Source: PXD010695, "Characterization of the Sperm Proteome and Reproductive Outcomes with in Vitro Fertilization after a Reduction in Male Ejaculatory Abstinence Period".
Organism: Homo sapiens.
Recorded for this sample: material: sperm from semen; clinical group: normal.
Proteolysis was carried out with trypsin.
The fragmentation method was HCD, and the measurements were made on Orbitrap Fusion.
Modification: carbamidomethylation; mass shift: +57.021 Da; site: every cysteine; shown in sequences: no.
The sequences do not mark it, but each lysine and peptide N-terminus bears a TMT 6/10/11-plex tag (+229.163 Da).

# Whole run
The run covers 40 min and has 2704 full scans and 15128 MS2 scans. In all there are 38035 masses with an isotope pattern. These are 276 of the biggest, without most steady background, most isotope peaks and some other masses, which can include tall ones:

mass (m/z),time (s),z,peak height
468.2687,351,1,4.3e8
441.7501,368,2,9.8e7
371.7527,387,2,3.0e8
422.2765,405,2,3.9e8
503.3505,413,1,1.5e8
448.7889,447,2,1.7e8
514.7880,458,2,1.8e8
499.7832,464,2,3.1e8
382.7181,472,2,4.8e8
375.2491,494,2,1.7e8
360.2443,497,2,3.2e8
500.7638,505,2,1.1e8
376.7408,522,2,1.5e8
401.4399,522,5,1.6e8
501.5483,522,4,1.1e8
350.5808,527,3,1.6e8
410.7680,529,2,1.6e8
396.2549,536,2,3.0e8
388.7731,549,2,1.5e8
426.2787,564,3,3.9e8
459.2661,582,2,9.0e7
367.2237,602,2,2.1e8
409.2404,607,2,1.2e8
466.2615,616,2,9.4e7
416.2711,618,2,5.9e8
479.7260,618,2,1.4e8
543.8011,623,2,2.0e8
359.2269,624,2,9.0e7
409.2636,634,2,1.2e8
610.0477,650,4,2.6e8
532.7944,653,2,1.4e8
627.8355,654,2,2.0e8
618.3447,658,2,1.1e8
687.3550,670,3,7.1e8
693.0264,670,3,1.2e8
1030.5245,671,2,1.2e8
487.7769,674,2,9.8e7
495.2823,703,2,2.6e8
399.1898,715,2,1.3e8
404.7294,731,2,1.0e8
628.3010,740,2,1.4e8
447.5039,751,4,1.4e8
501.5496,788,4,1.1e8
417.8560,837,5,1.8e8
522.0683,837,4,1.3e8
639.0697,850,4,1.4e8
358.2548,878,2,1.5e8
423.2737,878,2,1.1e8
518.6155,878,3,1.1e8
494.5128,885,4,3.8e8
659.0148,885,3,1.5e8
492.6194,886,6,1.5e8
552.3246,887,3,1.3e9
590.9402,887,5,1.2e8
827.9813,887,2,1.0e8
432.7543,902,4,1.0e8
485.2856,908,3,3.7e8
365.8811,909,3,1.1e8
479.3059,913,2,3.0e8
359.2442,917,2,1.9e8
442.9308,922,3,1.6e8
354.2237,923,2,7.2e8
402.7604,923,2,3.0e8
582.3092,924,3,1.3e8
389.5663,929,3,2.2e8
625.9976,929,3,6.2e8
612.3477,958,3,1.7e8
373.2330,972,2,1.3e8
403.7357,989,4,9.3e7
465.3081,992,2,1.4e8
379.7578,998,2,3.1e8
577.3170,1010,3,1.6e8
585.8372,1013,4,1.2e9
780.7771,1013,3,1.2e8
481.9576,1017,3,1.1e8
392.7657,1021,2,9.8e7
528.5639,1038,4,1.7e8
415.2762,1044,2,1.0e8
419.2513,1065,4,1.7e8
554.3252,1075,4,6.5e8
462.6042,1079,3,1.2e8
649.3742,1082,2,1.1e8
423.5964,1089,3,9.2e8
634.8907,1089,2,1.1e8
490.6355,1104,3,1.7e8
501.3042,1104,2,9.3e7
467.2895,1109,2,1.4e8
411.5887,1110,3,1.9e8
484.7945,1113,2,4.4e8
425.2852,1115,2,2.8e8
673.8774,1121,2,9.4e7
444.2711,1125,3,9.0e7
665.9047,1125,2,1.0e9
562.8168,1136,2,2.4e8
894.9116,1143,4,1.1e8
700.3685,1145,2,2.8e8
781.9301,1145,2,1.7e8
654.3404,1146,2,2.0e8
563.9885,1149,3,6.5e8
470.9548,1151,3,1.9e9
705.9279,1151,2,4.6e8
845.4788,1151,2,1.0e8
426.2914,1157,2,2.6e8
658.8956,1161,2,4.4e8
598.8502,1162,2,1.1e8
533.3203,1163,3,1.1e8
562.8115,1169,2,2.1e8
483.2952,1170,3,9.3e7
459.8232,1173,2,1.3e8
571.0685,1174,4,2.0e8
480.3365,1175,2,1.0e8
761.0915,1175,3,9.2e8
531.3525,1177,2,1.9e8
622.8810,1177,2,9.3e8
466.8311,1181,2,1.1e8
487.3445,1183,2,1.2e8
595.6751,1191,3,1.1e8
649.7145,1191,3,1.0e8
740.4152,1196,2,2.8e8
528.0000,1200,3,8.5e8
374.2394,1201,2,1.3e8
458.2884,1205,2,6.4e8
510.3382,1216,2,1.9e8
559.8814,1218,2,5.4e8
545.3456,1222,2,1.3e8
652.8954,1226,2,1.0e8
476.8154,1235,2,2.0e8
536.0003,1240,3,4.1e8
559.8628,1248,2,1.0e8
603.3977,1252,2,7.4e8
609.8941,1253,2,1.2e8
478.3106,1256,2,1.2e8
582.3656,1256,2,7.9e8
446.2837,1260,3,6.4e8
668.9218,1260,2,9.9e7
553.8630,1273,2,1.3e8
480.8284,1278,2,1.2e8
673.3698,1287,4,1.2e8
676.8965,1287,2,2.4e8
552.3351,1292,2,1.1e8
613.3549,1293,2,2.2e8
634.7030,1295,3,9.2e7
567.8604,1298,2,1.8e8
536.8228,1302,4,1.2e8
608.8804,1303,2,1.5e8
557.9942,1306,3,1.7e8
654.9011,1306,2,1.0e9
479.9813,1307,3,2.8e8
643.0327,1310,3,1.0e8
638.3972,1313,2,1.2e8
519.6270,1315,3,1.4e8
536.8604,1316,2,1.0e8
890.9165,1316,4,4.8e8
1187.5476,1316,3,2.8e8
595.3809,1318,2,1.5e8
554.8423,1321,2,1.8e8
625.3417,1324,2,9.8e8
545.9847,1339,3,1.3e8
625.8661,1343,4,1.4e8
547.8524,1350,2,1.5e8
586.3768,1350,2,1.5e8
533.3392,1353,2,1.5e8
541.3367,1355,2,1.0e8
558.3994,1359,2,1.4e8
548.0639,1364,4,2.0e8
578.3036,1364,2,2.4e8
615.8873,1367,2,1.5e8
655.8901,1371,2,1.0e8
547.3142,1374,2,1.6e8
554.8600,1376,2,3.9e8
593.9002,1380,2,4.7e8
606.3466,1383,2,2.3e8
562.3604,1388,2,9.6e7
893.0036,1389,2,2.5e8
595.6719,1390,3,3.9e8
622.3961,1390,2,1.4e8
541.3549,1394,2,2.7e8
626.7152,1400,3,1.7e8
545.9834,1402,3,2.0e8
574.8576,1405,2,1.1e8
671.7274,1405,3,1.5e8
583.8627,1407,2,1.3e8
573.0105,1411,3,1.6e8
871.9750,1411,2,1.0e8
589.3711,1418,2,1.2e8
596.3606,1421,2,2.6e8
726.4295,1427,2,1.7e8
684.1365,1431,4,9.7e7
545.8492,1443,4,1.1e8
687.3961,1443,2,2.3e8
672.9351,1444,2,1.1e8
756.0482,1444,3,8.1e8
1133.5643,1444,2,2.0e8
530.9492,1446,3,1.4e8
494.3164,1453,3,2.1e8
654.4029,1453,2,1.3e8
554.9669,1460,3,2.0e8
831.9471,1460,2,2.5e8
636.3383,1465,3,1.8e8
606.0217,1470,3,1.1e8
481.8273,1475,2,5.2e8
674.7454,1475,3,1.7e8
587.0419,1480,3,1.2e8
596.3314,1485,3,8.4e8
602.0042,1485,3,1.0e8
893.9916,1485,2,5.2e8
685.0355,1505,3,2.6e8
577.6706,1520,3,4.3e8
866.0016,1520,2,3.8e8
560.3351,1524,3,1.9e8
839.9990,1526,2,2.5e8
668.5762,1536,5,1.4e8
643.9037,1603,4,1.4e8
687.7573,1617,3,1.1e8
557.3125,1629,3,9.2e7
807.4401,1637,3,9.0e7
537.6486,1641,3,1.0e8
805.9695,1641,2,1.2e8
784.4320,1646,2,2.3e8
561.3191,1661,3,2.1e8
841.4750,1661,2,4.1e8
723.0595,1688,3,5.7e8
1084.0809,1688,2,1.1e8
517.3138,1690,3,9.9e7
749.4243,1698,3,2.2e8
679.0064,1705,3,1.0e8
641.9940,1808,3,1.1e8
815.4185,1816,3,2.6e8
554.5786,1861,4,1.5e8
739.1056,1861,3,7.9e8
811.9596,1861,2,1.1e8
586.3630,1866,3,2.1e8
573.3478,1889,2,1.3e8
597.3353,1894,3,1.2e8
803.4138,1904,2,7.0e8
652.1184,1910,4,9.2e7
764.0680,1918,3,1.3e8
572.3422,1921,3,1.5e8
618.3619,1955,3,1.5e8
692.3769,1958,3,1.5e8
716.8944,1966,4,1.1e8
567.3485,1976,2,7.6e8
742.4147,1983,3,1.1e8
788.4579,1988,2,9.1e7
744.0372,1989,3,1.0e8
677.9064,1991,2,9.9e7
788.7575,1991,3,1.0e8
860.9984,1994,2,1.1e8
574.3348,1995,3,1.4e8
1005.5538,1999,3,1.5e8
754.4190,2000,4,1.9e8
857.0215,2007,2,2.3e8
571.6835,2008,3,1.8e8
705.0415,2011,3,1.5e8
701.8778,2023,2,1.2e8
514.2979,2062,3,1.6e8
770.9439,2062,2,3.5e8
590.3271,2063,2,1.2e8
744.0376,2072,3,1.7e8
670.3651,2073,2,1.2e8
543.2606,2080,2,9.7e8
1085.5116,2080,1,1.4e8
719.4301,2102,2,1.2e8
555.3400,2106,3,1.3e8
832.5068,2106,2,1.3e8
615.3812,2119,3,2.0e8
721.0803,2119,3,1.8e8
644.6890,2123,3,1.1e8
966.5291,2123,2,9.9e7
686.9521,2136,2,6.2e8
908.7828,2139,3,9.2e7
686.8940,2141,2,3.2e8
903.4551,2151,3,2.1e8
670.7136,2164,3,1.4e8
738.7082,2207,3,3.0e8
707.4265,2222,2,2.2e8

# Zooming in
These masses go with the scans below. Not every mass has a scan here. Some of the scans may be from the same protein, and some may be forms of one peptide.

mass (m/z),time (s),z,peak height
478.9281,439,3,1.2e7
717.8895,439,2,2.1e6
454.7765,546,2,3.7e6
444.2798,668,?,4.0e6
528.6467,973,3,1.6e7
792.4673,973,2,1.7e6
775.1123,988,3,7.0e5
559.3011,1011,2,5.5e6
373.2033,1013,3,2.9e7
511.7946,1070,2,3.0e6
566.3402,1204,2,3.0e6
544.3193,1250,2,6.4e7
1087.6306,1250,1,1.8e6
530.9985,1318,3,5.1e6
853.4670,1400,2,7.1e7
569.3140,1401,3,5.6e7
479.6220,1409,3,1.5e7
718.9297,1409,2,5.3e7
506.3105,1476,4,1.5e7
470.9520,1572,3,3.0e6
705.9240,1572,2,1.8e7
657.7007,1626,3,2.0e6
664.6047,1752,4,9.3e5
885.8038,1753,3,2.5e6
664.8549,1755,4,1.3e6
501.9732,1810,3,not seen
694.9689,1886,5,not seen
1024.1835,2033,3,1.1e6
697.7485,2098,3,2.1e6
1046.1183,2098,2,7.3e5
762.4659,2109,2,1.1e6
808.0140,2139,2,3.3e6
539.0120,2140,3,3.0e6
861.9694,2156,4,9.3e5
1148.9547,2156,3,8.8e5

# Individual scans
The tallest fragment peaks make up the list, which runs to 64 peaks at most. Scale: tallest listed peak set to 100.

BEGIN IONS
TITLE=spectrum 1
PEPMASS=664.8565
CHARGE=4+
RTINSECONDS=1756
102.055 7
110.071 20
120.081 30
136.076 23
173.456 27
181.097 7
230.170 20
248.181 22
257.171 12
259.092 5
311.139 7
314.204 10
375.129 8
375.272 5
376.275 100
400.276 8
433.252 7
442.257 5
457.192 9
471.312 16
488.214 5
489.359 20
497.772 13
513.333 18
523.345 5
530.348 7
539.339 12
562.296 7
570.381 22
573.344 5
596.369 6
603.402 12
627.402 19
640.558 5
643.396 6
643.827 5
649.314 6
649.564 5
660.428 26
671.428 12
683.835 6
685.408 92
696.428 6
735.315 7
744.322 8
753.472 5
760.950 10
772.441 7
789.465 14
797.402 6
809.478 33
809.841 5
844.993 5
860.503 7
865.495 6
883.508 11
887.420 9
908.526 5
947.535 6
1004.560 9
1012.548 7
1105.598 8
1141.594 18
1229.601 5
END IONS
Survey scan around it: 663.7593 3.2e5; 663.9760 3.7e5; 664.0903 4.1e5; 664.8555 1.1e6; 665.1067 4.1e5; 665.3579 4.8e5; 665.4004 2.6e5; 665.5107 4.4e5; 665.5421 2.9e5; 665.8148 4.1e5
Labelled peaks:
mz,ion
376.275,y1
685.408,b5
120.081,immonium F
660.428,y4
136.076,immonium Y
570.381,b4
230.170,whole tag
489.359,y2
1141.594,b9
471.312,b3
789.465,y5
603.402,y3
883.508,b7
1004.560,y8
457.192,internal PTEE
400.276,b2
1105.598,y9
772.441,y5-NH3
311.139,internal YF
1012.548,b8
102.055,immonium E
860.503,y6
865.495,b7-H2O
947.535,y7
643.396,y4-NH3
259.092,internal EE
Plausible peptides:
1) AVAVDPTEEYFVTGSAEGNIK selected as M+1 - 99%
From: DmX-like protein 1 (DMXL1, Q9Y485)

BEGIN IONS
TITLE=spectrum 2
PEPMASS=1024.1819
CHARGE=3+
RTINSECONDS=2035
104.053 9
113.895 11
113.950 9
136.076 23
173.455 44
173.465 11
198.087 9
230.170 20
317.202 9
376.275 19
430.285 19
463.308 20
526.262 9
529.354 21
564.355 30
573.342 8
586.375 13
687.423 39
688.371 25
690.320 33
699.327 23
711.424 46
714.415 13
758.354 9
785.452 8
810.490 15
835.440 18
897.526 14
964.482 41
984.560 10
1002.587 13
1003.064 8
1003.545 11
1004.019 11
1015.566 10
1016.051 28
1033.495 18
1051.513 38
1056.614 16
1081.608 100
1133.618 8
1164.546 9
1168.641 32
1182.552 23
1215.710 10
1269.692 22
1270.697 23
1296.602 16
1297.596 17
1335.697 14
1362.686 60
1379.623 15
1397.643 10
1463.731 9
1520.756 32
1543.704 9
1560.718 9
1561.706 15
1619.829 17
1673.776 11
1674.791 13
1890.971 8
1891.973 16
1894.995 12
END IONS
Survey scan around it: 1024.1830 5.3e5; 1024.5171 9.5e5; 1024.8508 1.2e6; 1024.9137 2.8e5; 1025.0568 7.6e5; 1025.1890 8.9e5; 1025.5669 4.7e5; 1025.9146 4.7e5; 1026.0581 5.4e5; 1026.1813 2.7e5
Labelled peaks:
mz,ion
1081.608,y8
711.424,y4
964.482,b6
1051.513,b7
1168.641,y9
564.355,y3
688.371,b4
1182.552,b8
1270.697,y10 isotope
136.076,immonium Y
1269.692,y10
230.170,whole tag
463.308,y2
376.275,y1
1033.495,b7-H2O
835.440,b5
1297.596,b9 isotope
1296.602,b9
810.490,y5
1379.623,b10-H2O
897.526,y6
1674.791,b12 isotope
1673.776,b12
984.560,y7
1397.643,b10
1560.718,b11
1164.546,b8-H2O
104.053,immonium M
573.342,b3
Plausible peptides:
1) TIEDFESMNTYLQTSPSSVFTSK - 99%
From: Arylamine N-acetyltransferase 1 (NAT1, P18440)

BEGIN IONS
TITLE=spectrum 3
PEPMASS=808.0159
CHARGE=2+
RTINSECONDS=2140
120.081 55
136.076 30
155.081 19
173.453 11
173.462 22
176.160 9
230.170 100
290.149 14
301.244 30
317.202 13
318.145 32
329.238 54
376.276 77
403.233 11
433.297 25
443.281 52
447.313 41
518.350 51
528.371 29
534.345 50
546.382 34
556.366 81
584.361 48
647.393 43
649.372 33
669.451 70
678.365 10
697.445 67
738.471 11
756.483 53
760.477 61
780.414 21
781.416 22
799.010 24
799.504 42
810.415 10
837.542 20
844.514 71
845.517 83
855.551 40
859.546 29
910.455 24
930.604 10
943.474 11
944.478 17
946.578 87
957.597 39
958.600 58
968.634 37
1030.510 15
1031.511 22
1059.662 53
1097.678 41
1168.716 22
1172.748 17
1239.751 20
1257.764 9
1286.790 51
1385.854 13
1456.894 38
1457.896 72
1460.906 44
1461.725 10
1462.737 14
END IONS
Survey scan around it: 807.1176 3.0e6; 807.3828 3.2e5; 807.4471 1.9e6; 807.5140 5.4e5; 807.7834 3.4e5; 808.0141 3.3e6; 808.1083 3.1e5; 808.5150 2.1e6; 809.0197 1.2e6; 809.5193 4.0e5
Labelled peaks:
mz,ion
230.170,whole tag
946.578,y7
556.366,b3
376.276,y1
669.451,b4
760.477,y5
329.238,b1
756.483,b5
1059.662,y8
443.281,b2
1286.790,y10
518.350,y3
647.393,y4
799.504,p-NH3^2
1097.678,b8
447.313,y2
855.551,b6
968.634,b7
301.244,a1
859.546,y6
528.371,a3
799.010,p-H2O^2
1168.716,b9
1239.751,b10
837.542,b6-H2O
1172.748,y9
738.471,b5-H2O
Plausible peptides:
1) VNLLSVLEAAK - 99%
From: Peroxiredoxin-like 2A (PRXL2A, Q9BRX8)

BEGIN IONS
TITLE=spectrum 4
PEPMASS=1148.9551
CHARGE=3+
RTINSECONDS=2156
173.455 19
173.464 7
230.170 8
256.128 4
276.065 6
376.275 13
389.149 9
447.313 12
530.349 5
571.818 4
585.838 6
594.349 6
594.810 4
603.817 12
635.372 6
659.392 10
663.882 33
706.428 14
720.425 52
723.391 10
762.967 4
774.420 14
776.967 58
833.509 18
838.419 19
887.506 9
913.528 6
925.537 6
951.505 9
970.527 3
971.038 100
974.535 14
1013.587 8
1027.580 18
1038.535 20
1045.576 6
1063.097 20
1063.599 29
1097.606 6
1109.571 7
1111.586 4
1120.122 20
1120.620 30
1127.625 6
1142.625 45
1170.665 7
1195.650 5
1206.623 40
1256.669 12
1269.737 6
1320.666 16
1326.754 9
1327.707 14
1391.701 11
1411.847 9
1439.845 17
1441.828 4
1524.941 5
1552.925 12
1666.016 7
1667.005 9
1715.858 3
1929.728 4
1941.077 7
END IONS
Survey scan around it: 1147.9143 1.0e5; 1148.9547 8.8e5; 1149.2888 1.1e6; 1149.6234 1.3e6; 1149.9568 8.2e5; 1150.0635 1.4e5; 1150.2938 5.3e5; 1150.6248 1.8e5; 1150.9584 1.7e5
Labelled peaks:
mz,ion
971.038,b16^2
776.967,b13^2
720.425,b12^2
1142.625,y9-CH4SO
1206.623,y9
663.882,b11^2
1120.620,b19^2 isotope
1063.599,b18^2 isotope
1038.535,y7
1120.122,b19^2
1063.097,b18^2
838.419,y5
833.509,b14^2
1027.580,b17^2
1439.845,b12
1320.666,y10
974.535,y7-CH4SO
1327.707,y11-CH4SO
774.420,y5-CH4SO
376.275,y1
1256.669,y10-CH4SO
1552.925,b13
603.817,y9^2
447.313,y2
1391.701,y11
723.391,y4
659.392,y4-CH4SO
1326.754,b11
887.506,y6-CH4SO
389.149,internal ICD
1411.847,a12
951.505,y6
230.170,whole tag
1170.665,b9
1666.016,b14
1941.077,b16
1109.571,y8
1045.576,y8-CH4SO
594.349,y3
1269.737,b10
276.065,internal CD
913.528,b15^2
1127.625,p-CH4SO^3
635.372,b10^2
585.838,b9^2
1524.941,a13
530.349,y3-CH4SO
1195.650,b21-NH3^2
256.128,internal PAS
571.818,y9-CH4SO^2
594.810,y9-H2O^2
1715.858,y14-CH4SO
Plausible peptides:
1) LGRPTLSSEVGIIICDIANPASLDEM[Oxidation]AK - 99%
From: Saccharopine dehydrogenase-like oxidoreductase (SCCPDH, Q8NBX0)

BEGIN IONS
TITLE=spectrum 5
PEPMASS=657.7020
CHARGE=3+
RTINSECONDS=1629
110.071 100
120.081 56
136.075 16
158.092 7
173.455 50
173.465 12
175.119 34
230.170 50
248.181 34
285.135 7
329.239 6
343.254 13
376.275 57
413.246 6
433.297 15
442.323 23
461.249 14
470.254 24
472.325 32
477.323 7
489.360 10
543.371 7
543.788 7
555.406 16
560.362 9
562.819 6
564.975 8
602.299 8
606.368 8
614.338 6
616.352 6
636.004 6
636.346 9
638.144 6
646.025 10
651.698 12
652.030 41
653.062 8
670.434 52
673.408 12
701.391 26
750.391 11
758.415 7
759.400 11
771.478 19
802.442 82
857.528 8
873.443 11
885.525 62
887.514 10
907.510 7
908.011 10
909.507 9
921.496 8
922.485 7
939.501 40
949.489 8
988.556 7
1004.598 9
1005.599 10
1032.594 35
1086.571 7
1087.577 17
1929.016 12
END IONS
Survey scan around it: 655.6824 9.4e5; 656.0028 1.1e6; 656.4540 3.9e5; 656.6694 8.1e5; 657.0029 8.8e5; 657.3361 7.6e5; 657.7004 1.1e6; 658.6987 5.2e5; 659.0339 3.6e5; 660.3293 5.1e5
Labelled peaks:
mz,ion
110.071,immonium H
802.442,y7
885.525,b6
120.081,immonium F
670.434,b4
230.170,whole tag
652.030,p-NH3^3
939.501,y8
1032.594,b7
175.119,y1
472.325,y4
701.391,y6
470.254,y8^2
442.323,b2
771.478,b5
555.406,b3
461.249,y8-H2O^2
343.254,b1
651.698,p-H2O^3
750.391,b11^2
1005.599,a7 isotope
1004.598,a7
857.528,a6
921.496,y8-H2O
1086.571,y9
158.092,y1-NH3
285.135,internal FH
543.788,y9^2
Plausible peptides:
1) LVIDTNFHTNDIAIR - 99%
From: Cilia- and flagella-associated protein 61 (CFAP61, Q8NHU2)

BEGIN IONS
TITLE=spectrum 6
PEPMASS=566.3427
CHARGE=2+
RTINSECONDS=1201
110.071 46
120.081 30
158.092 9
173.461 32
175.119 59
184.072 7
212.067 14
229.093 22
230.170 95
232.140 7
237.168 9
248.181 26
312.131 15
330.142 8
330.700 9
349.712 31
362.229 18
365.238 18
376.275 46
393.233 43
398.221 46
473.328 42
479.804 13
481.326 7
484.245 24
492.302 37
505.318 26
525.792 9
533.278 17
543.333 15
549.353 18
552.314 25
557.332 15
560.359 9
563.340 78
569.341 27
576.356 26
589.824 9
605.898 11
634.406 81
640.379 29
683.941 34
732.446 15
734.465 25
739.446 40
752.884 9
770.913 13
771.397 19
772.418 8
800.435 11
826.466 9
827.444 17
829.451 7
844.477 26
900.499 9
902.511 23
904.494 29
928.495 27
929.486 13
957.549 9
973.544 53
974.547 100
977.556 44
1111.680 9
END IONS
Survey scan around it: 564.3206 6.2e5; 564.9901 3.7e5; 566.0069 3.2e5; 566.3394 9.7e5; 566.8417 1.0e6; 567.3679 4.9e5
Labelled peaks:
mz,ion
230.170,whole tag
563.340,b3
175.119,y1
393.233,b1
739.446,y7
492.302,b2
640.379,y6
569.341,y5
844.477,b6
552.314,y5-NH3
365.238,a1
557.332,p-H2O^2
826.466,b6-H2O
158.092,y1-NH3
Plausible peptides:
1) YVAPPSLR - 99%
From: Multifunctional protein CAD (CAD, P27708)

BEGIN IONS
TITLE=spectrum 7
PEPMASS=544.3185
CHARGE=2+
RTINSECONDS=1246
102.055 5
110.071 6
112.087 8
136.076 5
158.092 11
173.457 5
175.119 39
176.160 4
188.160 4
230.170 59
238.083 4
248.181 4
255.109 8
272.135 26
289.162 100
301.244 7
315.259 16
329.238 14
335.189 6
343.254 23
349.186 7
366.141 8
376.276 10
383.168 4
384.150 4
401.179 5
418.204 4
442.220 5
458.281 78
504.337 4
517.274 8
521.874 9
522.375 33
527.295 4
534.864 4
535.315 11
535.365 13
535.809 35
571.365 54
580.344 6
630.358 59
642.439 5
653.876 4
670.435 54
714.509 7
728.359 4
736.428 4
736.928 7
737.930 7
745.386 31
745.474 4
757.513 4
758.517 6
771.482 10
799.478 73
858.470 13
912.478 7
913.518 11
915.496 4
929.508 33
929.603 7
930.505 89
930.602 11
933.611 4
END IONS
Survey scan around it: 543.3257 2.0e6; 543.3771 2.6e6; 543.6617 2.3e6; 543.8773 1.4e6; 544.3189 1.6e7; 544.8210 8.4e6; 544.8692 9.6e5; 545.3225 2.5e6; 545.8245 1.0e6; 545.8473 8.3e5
Labelled peaks:
mz,ion
289.162,y2
458.281,b2
799.478,b5
230.170,whole tag
630.358,y5
670.435,b4
571.365,b3
175.119,y1
535.809,p-NH3^2
745.386,y6
272.135,y2-NH3
343.254,b1
315.259,a1
535.315,p-H2O^2
158.092,y1-NH3
913.518,b6
771.482,a5
112.087,immonium R-NH3
517.274,y4
642.439,a4
102.055,immonium E
401.179,y3-NH3
728.359,y6-NH3
418.204,y3
Plausible peptides:
1) IDIVENR - 99%
From: Argininosuccinate synthase (ASS1, P00966)

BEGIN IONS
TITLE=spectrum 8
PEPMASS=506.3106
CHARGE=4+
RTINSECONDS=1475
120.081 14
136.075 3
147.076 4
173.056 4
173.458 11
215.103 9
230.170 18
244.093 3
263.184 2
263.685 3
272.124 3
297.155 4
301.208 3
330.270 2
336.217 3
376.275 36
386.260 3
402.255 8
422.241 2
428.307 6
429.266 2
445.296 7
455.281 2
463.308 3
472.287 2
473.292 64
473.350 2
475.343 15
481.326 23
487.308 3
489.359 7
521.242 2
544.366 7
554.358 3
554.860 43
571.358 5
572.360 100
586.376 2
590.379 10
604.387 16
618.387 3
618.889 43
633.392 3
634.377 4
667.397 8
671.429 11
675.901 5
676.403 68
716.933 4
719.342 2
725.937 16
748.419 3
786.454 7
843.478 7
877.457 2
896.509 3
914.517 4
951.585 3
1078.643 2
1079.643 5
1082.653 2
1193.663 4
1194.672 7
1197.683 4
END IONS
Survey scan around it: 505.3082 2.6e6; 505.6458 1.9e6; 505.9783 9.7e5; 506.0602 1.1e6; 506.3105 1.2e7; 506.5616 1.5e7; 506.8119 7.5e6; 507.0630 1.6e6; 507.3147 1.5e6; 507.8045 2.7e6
Labelled peaks:
mz,ion
572.360,b4
676.403,y8^2
473.292,b3
618.889,y7^2
554.860,y5^2
376.275,y1
481.326,y4^2
230.170,whole tag
604.387,y3
725.937,y9^2
475.343,y2
120.081,immonium F
671.429,b5
590.379,y6^2
215.103,internal VD
402.255,b2
667.397,y8-H2O^2
544.366,a4
445.296,a3
786.454,b6
843.478,b7
634.377,internal FKE
914.517,b8
173.056,internal DG
716.933,y9-H2O^2
487.308,internal KE
896.509,b8-H2O
272.124,internal VDG
301.208,b1
244.093,internal DGA
633.392,internal GAFK
586.376,y3-H2O
455.281,b3-H2O
Plausible peptides:
1) ATAVVDGAFKEVK - 99%
From: Peroxiredoxin-2 (PRDX2, P32119)

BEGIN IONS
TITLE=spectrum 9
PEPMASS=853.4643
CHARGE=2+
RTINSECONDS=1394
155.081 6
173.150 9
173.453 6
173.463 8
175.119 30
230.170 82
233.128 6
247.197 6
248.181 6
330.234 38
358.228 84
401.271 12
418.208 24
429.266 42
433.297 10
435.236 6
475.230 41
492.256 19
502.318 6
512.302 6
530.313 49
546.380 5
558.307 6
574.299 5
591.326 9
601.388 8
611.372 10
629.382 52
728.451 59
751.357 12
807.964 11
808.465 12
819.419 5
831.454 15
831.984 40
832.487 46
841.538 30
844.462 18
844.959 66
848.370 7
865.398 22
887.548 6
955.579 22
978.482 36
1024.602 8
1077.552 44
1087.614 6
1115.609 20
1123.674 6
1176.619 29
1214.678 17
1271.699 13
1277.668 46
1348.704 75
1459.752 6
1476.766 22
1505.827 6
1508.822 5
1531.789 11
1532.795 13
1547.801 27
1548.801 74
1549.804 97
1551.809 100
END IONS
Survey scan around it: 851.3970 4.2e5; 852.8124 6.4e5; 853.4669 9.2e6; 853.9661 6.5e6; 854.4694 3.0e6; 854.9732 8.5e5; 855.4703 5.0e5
Labelled peaks:
mz,ion
358.228,b1
230.170,whole tag
1348.704,y12
844.959,p-NH3^2
728.451,b5
629.382,b4
530.313,b3
1277.668,y11
1077.552,y9
429.266,b2
475.230,y4-NH3
330.234,a1
978.482,y8
175.119,y1
841.538,b6
1176.619,y10
418.208,y3-NH3
955.579,b7
865.398,y7
1115.609,b8
492.256,y4
844.462,p-H2O^2
1214.678,b9
1271.699,b10
401.271,a2
751.357,y6
611.372,b4-H2O
591.326,y5
601.388,a4
848.370,y7-NH3
502.318,a3
1087.614,a8
435.236,y3
512.302,b3-H2O
155.081,internal GP
574.299,y5-NH3
Plausible peptides:
1) QATVVLNCVGPYR - 99%
From: Saccharopine dehydrogenase-like oxidoreductase (SCCPDH, Q8NBX0)

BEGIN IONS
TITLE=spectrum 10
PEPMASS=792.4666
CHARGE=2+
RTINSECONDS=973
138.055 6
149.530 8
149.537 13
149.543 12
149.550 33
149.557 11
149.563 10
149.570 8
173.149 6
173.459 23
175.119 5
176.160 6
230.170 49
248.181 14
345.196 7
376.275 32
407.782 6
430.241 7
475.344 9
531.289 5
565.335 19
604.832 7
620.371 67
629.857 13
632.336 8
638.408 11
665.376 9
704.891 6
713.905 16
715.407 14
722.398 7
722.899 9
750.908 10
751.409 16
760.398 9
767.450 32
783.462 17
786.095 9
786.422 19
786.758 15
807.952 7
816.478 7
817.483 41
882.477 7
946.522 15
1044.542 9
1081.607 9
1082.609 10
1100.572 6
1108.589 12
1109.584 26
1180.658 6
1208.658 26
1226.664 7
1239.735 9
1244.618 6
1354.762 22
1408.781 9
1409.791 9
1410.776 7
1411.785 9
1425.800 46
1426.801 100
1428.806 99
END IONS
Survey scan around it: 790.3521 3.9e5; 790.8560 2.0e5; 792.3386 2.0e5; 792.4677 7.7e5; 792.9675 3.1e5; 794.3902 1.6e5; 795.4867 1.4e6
Labelled peaks:
mz,ion
620.371,y6^2
230.170,whole tag
817.483,b3
767.450,y4
376.275,y1
1208.658,b6
1109.584,b5
783.462,p-H2O^2
946.522,b4
638.408,y3
1239.735,y6
475.344,y2
882.477,y5
345.196,b1
604.832,b6^2
1180.658,a6
Plausible peptides:
1) DKDEYVK - 99%
From: Sperm-associated antigen 6 (SPAG6, O75602)

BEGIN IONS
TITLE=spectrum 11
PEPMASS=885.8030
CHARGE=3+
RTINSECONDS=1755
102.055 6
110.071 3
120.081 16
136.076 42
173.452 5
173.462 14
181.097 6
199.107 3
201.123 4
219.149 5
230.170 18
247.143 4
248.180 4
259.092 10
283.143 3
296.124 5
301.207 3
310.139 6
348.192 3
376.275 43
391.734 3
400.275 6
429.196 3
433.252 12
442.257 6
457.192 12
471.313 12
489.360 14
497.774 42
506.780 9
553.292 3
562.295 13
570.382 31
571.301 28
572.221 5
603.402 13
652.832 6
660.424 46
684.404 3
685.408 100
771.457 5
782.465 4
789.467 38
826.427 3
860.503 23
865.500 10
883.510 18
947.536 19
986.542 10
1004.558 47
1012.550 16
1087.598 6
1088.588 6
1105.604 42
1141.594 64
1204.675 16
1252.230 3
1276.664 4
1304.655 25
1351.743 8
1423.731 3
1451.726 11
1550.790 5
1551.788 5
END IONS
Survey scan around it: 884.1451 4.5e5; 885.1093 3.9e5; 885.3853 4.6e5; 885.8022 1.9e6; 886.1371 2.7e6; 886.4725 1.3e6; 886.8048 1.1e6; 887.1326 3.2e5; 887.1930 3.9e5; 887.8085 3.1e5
Labelled peaks:
mz,ion
685.408,b5
1141.594,b9
1004.558,y8
660.424,y4
376.275,y1
1105.604,y9
136.076,immonium Y
789.467,y5
570.382,b4
1304.655,b10
860.503,y6
947.536,y7
230.170,whole tag
883.510,b7
1012.550,b8
120.081,immonium F
1204.675,y10
489.360,y2
603.402,y3
457.192,internal PTEE
471.313,b3
1451.726,b11
259.092,internal EE
865.500,b7-H2O
986.542,y8-H2O
1351.743,y11
102.055,immonium E
1088.588,y9-NH3
181.097,internal PT-H2O
1087.598,y9-H2O
400.275,b2
771.457,y5-H2O
1551.788,b12 isotope
219.149,internal FV-CO
1550.790,b12
782.465,b6
201.123,internal VT
1276.664,a10
247.143,internal FV
301.207,b1
348.192,internal FVT
199.107,internal PT
1423.731,a11
Plausible peptides:
1) AVAVDPTEEYFVTGSAEGNIK - 99%
From: DmX-like protein 1 (DMXL1, Q9Y485)

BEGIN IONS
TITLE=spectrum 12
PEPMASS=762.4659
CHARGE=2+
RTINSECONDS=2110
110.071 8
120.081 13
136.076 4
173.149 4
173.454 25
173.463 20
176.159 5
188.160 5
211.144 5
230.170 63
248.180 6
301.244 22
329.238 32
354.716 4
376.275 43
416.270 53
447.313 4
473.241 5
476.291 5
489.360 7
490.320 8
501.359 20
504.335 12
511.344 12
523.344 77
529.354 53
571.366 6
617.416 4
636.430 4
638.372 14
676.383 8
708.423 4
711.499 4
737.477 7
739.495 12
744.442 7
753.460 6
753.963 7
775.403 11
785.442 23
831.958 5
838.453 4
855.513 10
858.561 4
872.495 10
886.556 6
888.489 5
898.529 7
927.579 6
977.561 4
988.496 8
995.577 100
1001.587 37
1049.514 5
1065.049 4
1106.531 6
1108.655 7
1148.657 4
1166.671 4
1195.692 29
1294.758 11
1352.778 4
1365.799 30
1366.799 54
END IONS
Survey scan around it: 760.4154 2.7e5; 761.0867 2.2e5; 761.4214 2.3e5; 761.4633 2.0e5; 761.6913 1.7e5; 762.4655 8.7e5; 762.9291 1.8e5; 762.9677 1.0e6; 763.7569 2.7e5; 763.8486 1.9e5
Labelled peaks:
mz,ion
995.577,y6
523.344,y2
230.170,whole tag
416.270,b2
529.354,b3
376.275,y1
1001.587,b7
329.238,b1
1195.692,y8
785.442,y4
301.244,a1
501.359,a3
638.372,y3
120.081,immonium F
739.495,b5
511.344,b3-H2O
1108.655,y7
753.963,p-H2O^2 isotope
898.529,y5
886.556,b6
753.460,p-H2O^2
473.241,internal PLFD
211.144,internal LP
977.561,y6-H2O
1148.657,b8
858.561,a6
711.499,a5
Plausible peptides:
1) VSLPLFDFK - 99%
From: Phosphatidylinositol 4-phosphate 3-kinase C2 domain-containing subunit alpha (PIK3C2A, O00443)

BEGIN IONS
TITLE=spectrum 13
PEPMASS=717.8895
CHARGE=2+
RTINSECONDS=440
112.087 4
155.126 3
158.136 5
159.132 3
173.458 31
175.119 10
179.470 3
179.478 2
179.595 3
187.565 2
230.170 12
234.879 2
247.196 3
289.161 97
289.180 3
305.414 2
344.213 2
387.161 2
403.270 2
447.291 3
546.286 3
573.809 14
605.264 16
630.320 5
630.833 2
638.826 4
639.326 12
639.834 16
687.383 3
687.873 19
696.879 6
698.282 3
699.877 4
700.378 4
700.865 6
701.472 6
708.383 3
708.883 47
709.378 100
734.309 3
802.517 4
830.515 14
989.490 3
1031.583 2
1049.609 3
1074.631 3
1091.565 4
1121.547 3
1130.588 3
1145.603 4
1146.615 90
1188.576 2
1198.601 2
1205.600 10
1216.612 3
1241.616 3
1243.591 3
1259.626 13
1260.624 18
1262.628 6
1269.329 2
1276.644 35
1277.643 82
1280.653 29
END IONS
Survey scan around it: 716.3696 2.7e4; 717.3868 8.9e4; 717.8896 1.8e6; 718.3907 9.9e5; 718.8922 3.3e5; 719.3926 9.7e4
Labelled peaks:
mz,ion
709.378,p-NH3^2
289.161,y3
1146.615,b7
708.883,p-H2O^2
605.264,y7
573.809,b7^2
830.515,b3
230.170,whole tag
175.119,y1
701.472,b2
802.517,a3
1091.565,y9
112.087,immonium R-NH3
734.309,y8
546.286,y9^2
630.833,b9^2
387.161,y4-NH3
344.213,b1
1031.583,b6
Plausible peptides:
1) NKEGSGDGGR - 98%
From: Threonine--tRNA ligase 1, cytoplasmic (TARS1, P26639)

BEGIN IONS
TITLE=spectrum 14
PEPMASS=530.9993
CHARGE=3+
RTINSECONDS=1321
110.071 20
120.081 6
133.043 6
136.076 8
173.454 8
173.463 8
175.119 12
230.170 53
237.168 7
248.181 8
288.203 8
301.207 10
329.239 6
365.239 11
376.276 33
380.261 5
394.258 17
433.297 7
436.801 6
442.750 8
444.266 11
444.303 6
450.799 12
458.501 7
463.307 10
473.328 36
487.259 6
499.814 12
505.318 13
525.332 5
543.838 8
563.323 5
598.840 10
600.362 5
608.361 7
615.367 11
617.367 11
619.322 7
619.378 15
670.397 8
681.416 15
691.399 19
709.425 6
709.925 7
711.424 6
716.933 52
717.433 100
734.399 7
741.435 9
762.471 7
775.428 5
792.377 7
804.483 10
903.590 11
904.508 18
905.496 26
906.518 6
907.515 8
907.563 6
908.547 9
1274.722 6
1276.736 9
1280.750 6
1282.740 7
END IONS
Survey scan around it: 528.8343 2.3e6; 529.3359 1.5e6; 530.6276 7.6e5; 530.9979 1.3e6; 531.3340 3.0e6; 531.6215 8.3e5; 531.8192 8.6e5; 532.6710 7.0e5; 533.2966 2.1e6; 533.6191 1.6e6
Labelled peaks:
mz,ion
230.170,whole tag
376.276,y1
691.399,y3
394.258,b3^2
505.318,y2
450.799,b4^2
804.483,y4
301.207,b1
543.838,b5^2
608.361,b6^2
Plausible peptides:
1) AKELWEK - 99%
From: Peroxiredoxin-like 2A (PRXL2A, Q9BRX8)

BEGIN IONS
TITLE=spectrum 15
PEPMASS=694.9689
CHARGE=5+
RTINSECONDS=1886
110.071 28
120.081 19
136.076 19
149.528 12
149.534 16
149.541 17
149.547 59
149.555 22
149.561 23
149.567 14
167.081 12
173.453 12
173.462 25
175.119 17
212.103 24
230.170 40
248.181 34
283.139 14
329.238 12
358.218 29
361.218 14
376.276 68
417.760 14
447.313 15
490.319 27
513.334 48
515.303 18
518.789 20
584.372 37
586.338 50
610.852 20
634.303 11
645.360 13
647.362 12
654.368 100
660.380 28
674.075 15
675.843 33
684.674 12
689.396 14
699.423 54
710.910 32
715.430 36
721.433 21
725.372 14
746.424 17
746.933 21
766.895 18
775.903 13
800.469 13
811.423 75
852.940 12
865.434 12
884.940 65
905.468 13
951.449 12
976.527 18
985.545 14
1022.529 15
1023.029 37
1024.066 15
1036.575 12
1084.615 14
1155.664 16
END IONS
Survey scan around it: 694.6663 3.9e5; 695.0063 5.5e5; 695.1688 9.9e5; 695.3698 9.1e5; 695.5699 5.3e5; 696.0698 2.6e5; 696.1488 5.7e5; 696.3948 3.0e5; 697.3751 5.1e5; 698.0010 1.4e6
Labelled peaks:
mz,ion
654.368,y10^2
811.423,b14^2
376.276,y1
884.940,b15^2
699.423,b5
586.338,b4
513.334,y2
230.170,whole tag
584.372,y3
710.910,y11^2
110.071,immonium H
212.103,internal PN
721.433,y4
518.789,y7^2
610.852,y9^2
515.303,b3
746.424,y12^2
1155.664,b10
417.760,y5^2
361.218,y4^2
283.139,internal PNA
985.545,b8
1084.615,b9
645.360,y10-H2O^2
800.469,b6
1036.575,y7
329.238,b1
Plausible peptides:
1) VADALTNAVAHVDDM[Oxidation]PNALSALSDLHAHK - 99%
From: Hemoglobin subunit alpha (HBA1, P69905) (or a close relative)

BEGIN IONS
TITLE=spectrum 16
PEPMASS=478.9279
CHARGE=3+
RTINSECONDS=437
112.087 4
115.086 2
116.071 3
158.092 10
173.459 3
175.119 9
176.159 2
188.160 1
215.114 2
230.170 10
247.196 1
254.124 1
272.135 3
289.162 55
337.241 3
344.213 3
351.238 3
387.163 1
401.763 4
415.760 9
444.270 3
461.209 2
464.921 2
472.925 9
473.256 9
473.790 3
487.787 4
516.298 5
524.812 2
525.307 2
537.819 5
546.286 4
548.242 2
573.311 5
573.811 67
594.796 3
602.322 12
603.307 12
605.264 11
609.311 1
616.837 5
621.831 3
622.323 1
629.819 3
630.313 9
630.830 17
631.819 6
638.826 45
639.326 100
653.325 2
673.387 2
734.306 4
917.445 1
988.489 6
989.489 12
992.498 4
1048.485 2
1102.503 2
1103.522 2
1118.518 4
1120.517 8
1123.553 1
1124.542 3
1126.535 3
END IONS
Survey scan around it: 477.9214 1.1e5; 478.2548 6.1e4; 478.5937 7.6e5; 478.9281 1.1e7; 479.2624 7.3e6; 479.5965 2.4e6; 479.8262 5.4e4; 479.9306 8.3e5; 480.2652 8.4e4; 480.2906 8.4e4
Same neutral mass as scan 13, at another charge and at about the same time. The peaks in common include scan 13's b1, b7^2, b9^2, y1, y3, y7, y8 and y9^2.
Labelled peaks:
mz,ion
573.811,b7^2
289.162,y3
630.830,b9^2
602.322,b8^2
605.264,y7
230.170,whole tag
158.092,y1-NH3
473.256,p-NH3^3
175.119,y1
415.760,b3^2
472.925,p-H2O^3
516.298,b6^2
546.286,y9^2
734.306,y8
487.787,b5^2
112.087,immonium R-NH3
344.213,b1
272.135,y3-NH3
444.270,b4^2
351.238,b2^2
621.831,b9-H2O^2
548.242,y6
215.114,y2-NH3
461.209,y5
622.323,b9-NH3^2
387.163,y4-NH3
Plausible peptides:
1) NKEGSGDGGR - 99%
From: Threonine--tRNA ligase 1, cytoplasmic (TARS1, P26639)

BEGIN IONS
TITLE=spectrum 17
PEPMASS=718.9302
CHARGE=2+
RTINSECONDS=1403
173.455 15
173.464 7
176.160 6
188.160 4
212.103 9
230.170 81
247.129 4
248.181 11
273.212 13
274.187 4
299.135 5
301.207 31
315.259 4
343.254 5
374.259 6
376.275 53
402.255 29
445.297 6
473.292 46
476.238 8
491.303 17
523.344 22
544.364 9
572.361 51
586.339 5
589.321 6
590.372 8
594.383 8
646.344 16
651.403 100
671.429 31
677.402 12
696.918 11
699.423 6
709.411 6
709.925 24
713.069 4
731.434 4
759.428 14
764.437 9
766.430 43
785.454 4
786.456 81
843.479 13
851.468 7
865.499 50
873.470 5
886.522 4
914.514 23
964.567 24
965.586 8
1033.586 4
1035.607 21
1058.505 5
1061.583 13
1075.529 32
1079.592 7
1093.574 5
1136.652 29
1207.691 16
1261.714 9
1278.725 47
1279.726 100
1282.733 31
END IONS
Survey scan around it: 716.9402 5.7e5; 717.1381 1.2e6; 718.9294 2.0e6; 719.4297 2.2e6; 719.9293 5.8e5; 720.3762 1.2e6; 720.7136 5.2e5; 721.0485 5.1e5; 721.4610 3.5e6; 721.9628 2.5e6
Against scan 8, this peptide measures about 585.37 Da lighter. Shared peaks include scan 8's b2, b3, b4, b5, b6, b7, b8 and y1.
Labelled peaks:
mz,ion
651.403,y4
230.170,whole tag
786.456,b6
376.275,y1
572.361,b4
865.499,y6
473.292,b3
766.430,y5
301.207,b1
671.429,b5
402.255,b2
1136.652,y9
964.567,y7
709.925,p-H2O^2
914.514,b8
523.344,y2
1035.607,y8
273.212,a1
1061.583,b9
843.479,b7
544.364,a4
594.383,y3
445.297,a3
374.259,a2
886.522,a8
1033.586,a9
Plausible peptides:
1) ATAVVDGAFK - 99%
From: Peroxiredoxin-2 (PRDX2, P32119)

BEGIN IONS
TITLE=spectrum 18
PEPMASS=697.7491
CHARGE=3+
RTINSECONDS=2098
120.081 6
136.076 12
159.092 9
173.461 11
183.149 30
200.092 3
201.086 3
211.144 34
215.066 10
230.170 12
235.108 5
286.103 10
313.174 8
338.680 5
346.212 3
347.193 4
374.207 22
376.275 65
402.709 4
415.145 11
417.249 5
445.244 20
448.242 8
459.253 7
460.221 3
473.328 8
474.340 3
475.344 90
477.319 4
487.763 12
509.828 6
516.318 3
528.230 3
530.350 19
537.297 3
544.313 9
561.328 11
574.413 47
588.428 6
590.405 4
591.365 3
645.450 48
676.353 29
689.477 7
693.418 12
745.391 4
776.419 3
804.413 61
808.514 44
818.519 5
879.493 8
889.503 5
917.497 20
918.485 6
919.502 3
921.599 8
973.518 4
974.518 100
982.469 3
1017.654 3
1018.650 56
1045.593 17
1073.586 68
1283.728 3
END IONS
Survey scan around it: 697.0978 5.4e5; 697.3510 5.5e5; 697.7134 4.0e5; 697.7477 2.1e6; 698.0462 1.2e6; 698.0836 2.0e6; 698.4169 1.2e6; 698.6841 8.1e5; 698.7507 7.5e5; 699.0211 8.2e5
Labelled peaks:
mz,ion
974.518,b7
475.344,y2
1073.586,b8
376.275,y1
804.413,b5
1018.650,y7
645.450,y4
574.413,y3
808.514,y5
211.144,internal PL
183.149,internal PL-CO
676.353,b4
374.207,internal PLY
917.497,b6
445.244,internal PLYA
1045.593,a8
136.076,immonium Y
230.170,whole tag
561.328,b3
544.313,internal PLYAV
448.242,b2
921.599,y6
509.828,y7^2
235.108,internal YA
889.503,a6
776.419,a5
1283.728,b10
Plausible peptides:
1) SMLDQLGVPLYAVVK - 99%
From: Peroxiredoxin-like 2A (PRXL2A, Q9BRX8)

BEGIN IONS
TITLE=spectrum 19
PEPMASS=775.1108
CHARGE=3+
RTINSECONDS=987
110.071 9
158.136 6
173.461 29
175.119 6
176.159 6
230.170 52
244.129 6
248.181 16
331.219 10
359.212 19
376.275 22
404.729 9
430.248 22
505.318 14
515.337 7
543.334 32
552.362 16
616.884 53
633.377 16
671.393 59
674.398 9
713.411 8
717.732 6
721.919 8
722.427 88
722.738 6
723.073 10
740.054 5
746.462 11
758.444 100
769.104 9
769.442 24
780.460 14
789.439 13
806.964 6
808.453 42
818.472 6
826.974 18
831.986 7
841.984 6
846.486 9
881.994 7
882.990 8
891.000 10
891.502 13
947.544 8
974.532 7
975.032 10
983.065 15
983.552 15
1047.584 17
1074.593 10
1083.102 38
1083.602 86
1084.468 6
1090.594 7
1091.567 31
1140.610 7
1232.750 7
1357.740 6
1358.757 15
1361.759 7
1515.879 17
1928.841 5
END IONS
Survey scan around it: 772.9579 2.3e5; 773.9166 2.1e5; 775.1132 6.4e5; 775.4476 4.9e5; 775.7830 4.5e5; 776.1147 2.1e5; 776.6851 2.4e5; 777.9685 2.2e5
Labelled peaks:
mz,ion
758.444,y9^2
671.393,b4
616.884,y6^2
230.170,whole tag
808.453,b5
543.334,b3
1091.567,b8
769.442,p-NH3^3
430.248,b2
376.275,y1
359.212,b1
826.974,y10^2
1515.879,y9
633.377,y3
552.362,y5^2
983.065,y13^2
780.460,a5
505.318,y2
789.439,b10^2
891.502,y11^2 isotope
746.462,y4
891.000,y11^2
975.032,b13^2 isotope
331.219,a1
769.104,p-H2O^3
110.071,immonium H
674.398,y7^2
404.729,b5^2
947.544,y12^2
974.532,b13^2
515.337,a3
881.994,y11-H2O^2
1232.750,y6
Plausible peptides:
1) EAIQHPADEKLQEK - 99%
From: CYFIP-related Rac1 interactor B (CYRIB, Q9NUQ9)

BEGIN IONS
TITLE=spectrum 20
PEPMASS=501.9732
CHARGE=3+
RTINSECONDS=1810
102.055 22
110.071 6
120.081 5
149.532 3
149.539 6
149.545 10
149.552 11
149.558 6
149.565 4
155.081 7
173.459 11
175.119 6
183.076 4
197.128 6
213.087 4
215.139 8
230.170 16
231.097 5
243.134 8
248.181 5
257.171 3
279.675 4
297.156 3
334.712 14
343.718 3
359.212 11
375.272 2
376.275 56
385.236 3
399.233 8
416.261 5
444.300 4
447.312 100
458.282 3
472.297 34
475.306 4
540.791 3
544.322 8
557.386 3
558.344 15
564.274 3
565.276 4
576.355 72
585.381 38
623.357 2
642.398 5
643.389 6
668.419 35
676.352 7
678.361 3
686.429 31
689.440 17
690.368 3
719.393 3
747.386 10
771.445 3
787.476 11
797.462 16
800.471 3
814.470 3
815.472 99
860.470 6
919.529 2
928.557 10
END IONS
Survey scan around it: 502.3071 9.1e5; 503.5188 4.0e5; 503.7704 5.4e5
Labelled peaks:
mz,ion
447.312,y2
815.472,b5
576.355,y3
376.275,y1
585.381,b3
668.419,b4-H2O
472.297,b2
686.429,b4
102.055,immonium E
689.440,y4
797.462,b5-H2O
230.170,whole tag
558.344,y3-H2O
359.212,b1
787.476,a5
928.557,b6
243.134,internal EL
215.139,internal LT
197.128,internal LT-H2O
231.097,internal TE
444.300,a2
213.087,internal TE-H2O
279.675,y3-H2O^2
800.471,y5-H2O
557.386,a3
919.529,y6
Plausible peptides:
1) EILTELEAK - 99%
From: E3 ubiquitin-protein ligase LRSAM1 (LRSAM1, Q6UWE0)

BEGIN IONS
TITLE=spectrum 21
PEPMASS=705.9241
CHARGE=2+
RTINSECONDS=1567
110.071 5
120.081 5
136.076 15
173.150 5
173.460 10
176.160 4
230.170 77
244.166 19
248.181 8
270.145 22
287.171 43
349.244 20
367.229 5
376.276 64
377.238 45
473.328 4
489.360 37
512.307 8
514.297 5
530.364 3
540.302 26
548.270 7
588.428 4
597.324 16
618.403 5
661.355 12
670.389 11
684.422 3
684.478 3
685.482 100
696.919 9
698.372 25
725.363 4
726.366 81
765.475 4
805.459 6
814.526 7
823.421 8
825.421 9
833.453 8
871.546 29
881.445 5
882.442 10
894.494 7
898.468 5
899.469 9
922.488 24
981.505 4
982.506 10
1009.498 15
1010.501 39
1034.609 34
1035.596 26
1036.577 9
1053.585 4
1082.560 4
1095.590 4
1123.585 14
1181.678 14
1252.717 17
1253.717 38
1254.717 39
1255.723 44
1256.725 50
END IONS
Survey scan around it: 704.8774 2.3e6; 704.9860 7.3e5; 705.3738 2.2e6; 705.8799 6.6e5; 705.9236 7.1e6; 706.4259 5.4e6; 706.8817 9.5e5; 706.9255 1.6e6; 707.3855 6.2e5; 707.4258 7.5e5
Labelled peaks:
mz,ion
685.482,y4
726.366,b4
230.170,whole tag
376.276,y1
377.238,b1
489.360,y2
1034.609,y7
871.546,y6
540.302,b2
698.372,a4
922.488,b6
349.244,a1
597.324,b3
136.076,immonium Y
696.919,p-H2O^2
512.307,a2
823.421,b5
814.526,y5
894.494,a6
120.081,immonium F
588.428,y3
Plausible peptides:
1) FYGEPVIK - 99%
From: Saccharopine dehydrogenase-like oxidoreductase (SCCPDH, Q8NBX0)

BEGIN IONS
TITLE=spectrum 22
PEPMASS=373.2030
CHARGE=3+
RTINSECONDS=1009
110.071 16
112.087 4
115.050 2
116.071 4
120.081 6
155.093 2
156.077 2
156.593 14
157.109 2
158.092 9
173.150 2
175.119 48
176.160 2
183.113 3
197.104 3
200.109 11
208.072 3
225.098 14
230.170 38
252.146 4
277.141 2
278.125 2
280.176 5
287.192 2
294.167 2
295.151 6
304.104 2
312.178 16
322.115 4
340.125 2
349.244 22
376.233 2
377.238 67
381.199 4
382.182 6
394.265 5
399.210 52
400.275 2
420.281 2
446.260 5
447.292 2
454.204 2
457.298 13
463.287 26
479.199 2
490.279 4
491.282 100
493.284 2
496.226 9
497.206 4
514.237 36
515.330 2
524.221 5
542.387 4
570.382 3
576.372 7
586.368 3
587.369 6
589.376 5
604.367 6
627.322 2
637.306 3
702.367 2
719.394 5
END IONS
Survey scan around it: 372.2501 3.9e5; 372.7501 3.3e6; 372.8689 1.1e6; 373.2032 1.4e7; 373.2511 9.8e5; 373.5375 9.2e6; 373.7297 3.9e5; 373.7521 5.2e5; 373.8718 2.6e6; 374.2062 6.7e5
Labelled peaks:
mz,ion
491.282,b2
377.238,b1
399.210,y3
175.119,y1
230.170,whole tag
514.237,y4
463.287,a2
349.244,a1
110.071,immonium H
312.178,y2
156.593,y2^2
225.098,internal SH
200.109,y3^2
158.092,y1-NH3
496.226,y4-H2O
576.372,a3
120.081,immonium F
604.367,b3
295.151,y2-NH3
382.182,y3-NH3
719.394,b4
497.206,y4-NH3
112.087,immonium R-NH3
381.199,y3-H2O
322.115,internal DSH-H2O
197.104,internal SH-CO
702.367,b4-NH3
340.125,internal DSH
627.322,y5
294.167,y2-H2O
157.109,y1-H2O
Plausible peptides:
1) FNLDSHR - 99%
From: Ciliary microtubule inner protein 2C (CIMIP2C, A6NJV1)

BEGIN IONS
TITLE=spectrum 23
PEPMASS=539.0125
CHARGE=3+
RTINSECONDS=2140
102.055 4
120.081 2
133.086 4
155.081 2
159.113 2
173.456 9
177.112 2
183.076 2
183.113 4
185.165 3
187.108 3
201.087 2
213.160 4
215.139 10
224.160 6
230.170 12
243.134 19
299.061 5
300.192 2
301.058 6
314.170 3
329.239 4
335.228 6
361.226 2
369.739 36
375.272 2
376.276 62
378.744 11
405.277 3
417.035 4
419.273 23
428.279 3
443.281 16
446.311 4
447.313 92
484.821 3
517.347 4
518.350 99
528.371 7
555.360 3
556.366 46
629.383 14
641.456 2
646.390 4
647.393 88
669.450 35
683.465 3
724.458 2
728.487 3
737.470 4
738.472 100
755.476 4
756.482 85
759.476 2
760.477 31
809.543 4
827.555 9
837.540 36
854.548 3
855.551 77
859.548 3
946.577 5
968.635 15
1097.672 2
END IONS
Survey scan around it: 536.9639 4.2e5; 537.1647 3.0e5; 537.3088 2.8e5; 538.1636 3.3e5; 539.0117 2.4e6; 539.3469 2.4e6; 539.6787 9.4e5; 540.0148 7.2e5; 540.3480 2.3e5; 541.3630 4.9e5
The same neutral mass as scan 3, at another charge and at about the same time. Shared peaks include scan 3's b8, y1, y2, y3, y4, y5, y6 and y7.
Labelled peaks:
mz,ion
738.472,b5-H2O
518.350,y3
447.313,y2
647.393,y4
756.482,b5
855.551,b6
376.276,y1
556.366,b3
837.540,b6-H2O
669.450,b4
760.477,y5
243.134,internal LE
443.281,b2
968.635,b7
629.383,y4-H2O
230.170,whole tag
215.139,internal LE-CO
827.555,a6
528.371,a3
224.160,y2^2
946.577,y7
102.055,immonium E
329.239,b1
213.160,internal VL
728.487,a5
859.548,y6
185.165,internal VL-CO
187.108,internal SV
314.170,internal LEA
641.456,a4
159.113,internal SV-CO
1097.672,b8
183.076,internal EA-H2O
300.192,internal LSV
201.087,internal EA
Plausible peptides:
1) VNLLSVLEAAK - 99%
From: Peroxiredoxin-like 2A (PRXL2A, Q9BRX8)

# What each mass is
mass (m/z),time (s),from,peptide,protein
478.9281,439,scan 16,NKEGSGDGGR,TARS1
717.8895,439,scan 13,NKEGSGDGGR,TARS1
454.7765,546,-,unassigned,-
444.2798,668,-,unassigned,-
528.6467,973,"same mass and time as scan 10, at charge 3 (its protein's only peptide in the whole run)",DKDEYVK,SPAG6 (rests on one peptide)
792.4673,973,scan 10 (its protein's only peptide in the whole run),DKDEYVK,SPAG6 (rests on one peptide)
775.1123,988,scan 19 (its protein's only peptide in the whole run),EAIQHPADEKLQEK,CYRIB (rests on one peptide)
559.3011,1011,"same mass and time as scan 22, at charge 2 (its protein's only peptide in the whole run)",FNLDSHR,CIMIP2C (rests on one peptide)
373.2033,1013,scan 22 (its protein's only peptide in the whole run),FNLDSHR,CIMIP2C (rests on one peptide)
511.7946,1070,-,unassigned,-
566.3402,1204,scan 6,YVAPPSLR,CAD
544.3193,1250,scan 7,IDIVENR,ASS1
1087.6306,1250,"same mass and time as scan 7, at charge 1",IDIVENR,ASS1
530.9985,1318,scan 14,AKELWEK,PRXL2A
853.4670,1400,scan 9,QATVVLNCVGPYR,SCCPDH
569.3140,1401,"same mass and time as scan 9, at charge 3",QATVVLNCVGPYR,SCCPDH
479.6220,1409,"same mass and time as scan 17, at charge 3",ATAVVDGAFK,PRDX2
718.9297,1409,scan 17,ATAVVDGAFK,PRDX2
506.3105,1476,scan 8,ATAVVDGAFKEVK,PRDX2
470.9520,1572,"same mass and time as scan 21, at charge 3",FYGEPVIK,SCCPDH
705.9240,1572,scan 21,FYGEPVIK,SCCPDH
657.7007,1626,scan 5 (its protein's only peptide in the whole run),LVIDTNFHTNDIAIR,CFAP61 (rests on one peptide)
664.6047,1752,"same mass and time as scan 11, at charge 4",AVAVDPTEEYFVTGSAEGNIK,DMXL1
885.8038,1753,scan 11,AVAVDPTEEYFVTGSAEGNIK,DMXL1
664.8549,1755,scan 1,AVAVDPTEEYFVTGSAEGNIK selected as M+1,DMXL1
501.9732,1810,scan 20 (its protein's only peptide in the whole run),EILTELEAK,LRSAM1 (rests on one peptide)
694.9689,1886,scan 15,VADALTNAVAHVDDM[Oxidation]PNALSALSDLHAHK,HBA1 (or a close relative)
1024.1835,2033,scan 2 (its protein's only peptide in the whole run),TIEDFESMNTYLQTSPSSVFTSK,NAT1 (rests on one peptide)
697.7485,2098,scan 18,SMLDQLGVPLYAVVK,PRXL2A
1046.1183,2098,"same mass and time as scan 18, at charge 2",SMLDQLGVPLYAVVK,PRXL2A
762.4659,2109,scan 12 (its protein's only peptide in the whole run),VSLPLFDFK,PIK3C2A (rests on one peptide)
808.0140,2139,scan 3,VNLLSVLEAAK,PRXL2A
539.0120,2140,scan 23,VNLLSVLEAAK,PRXL2A
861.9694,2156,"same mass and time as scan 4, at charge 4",LGRPTLSSEVGIIICDIANPASLDEM[Oxidation]AK,SCCPDH
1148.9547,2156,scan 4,LGRPTLSSEVGIIICDIANPASLDEM[Oxidation]AK,SCCPDH

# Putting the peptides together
- Scans 3, 14, 18 and 23: 3 peptides of Peroxiredoxin-like 2A (PRXL2A, Q9BRX8). These scans cover residues 66-72, 100-114 and 207-217 of its 229 residues.
- Scans 4, 9 and 21: 3 peptides of Saccharopine dehydrogenase-like oxidoreductase (SCCPDH, Q8NBX0). These scans cover residues 63-111 of its 429 residues.
- Scans 8 and 17: 2 peptides of Peroxiredoxin-2 (PRDX2, P32119). These scans cover residues 17-29 of its 198 residues.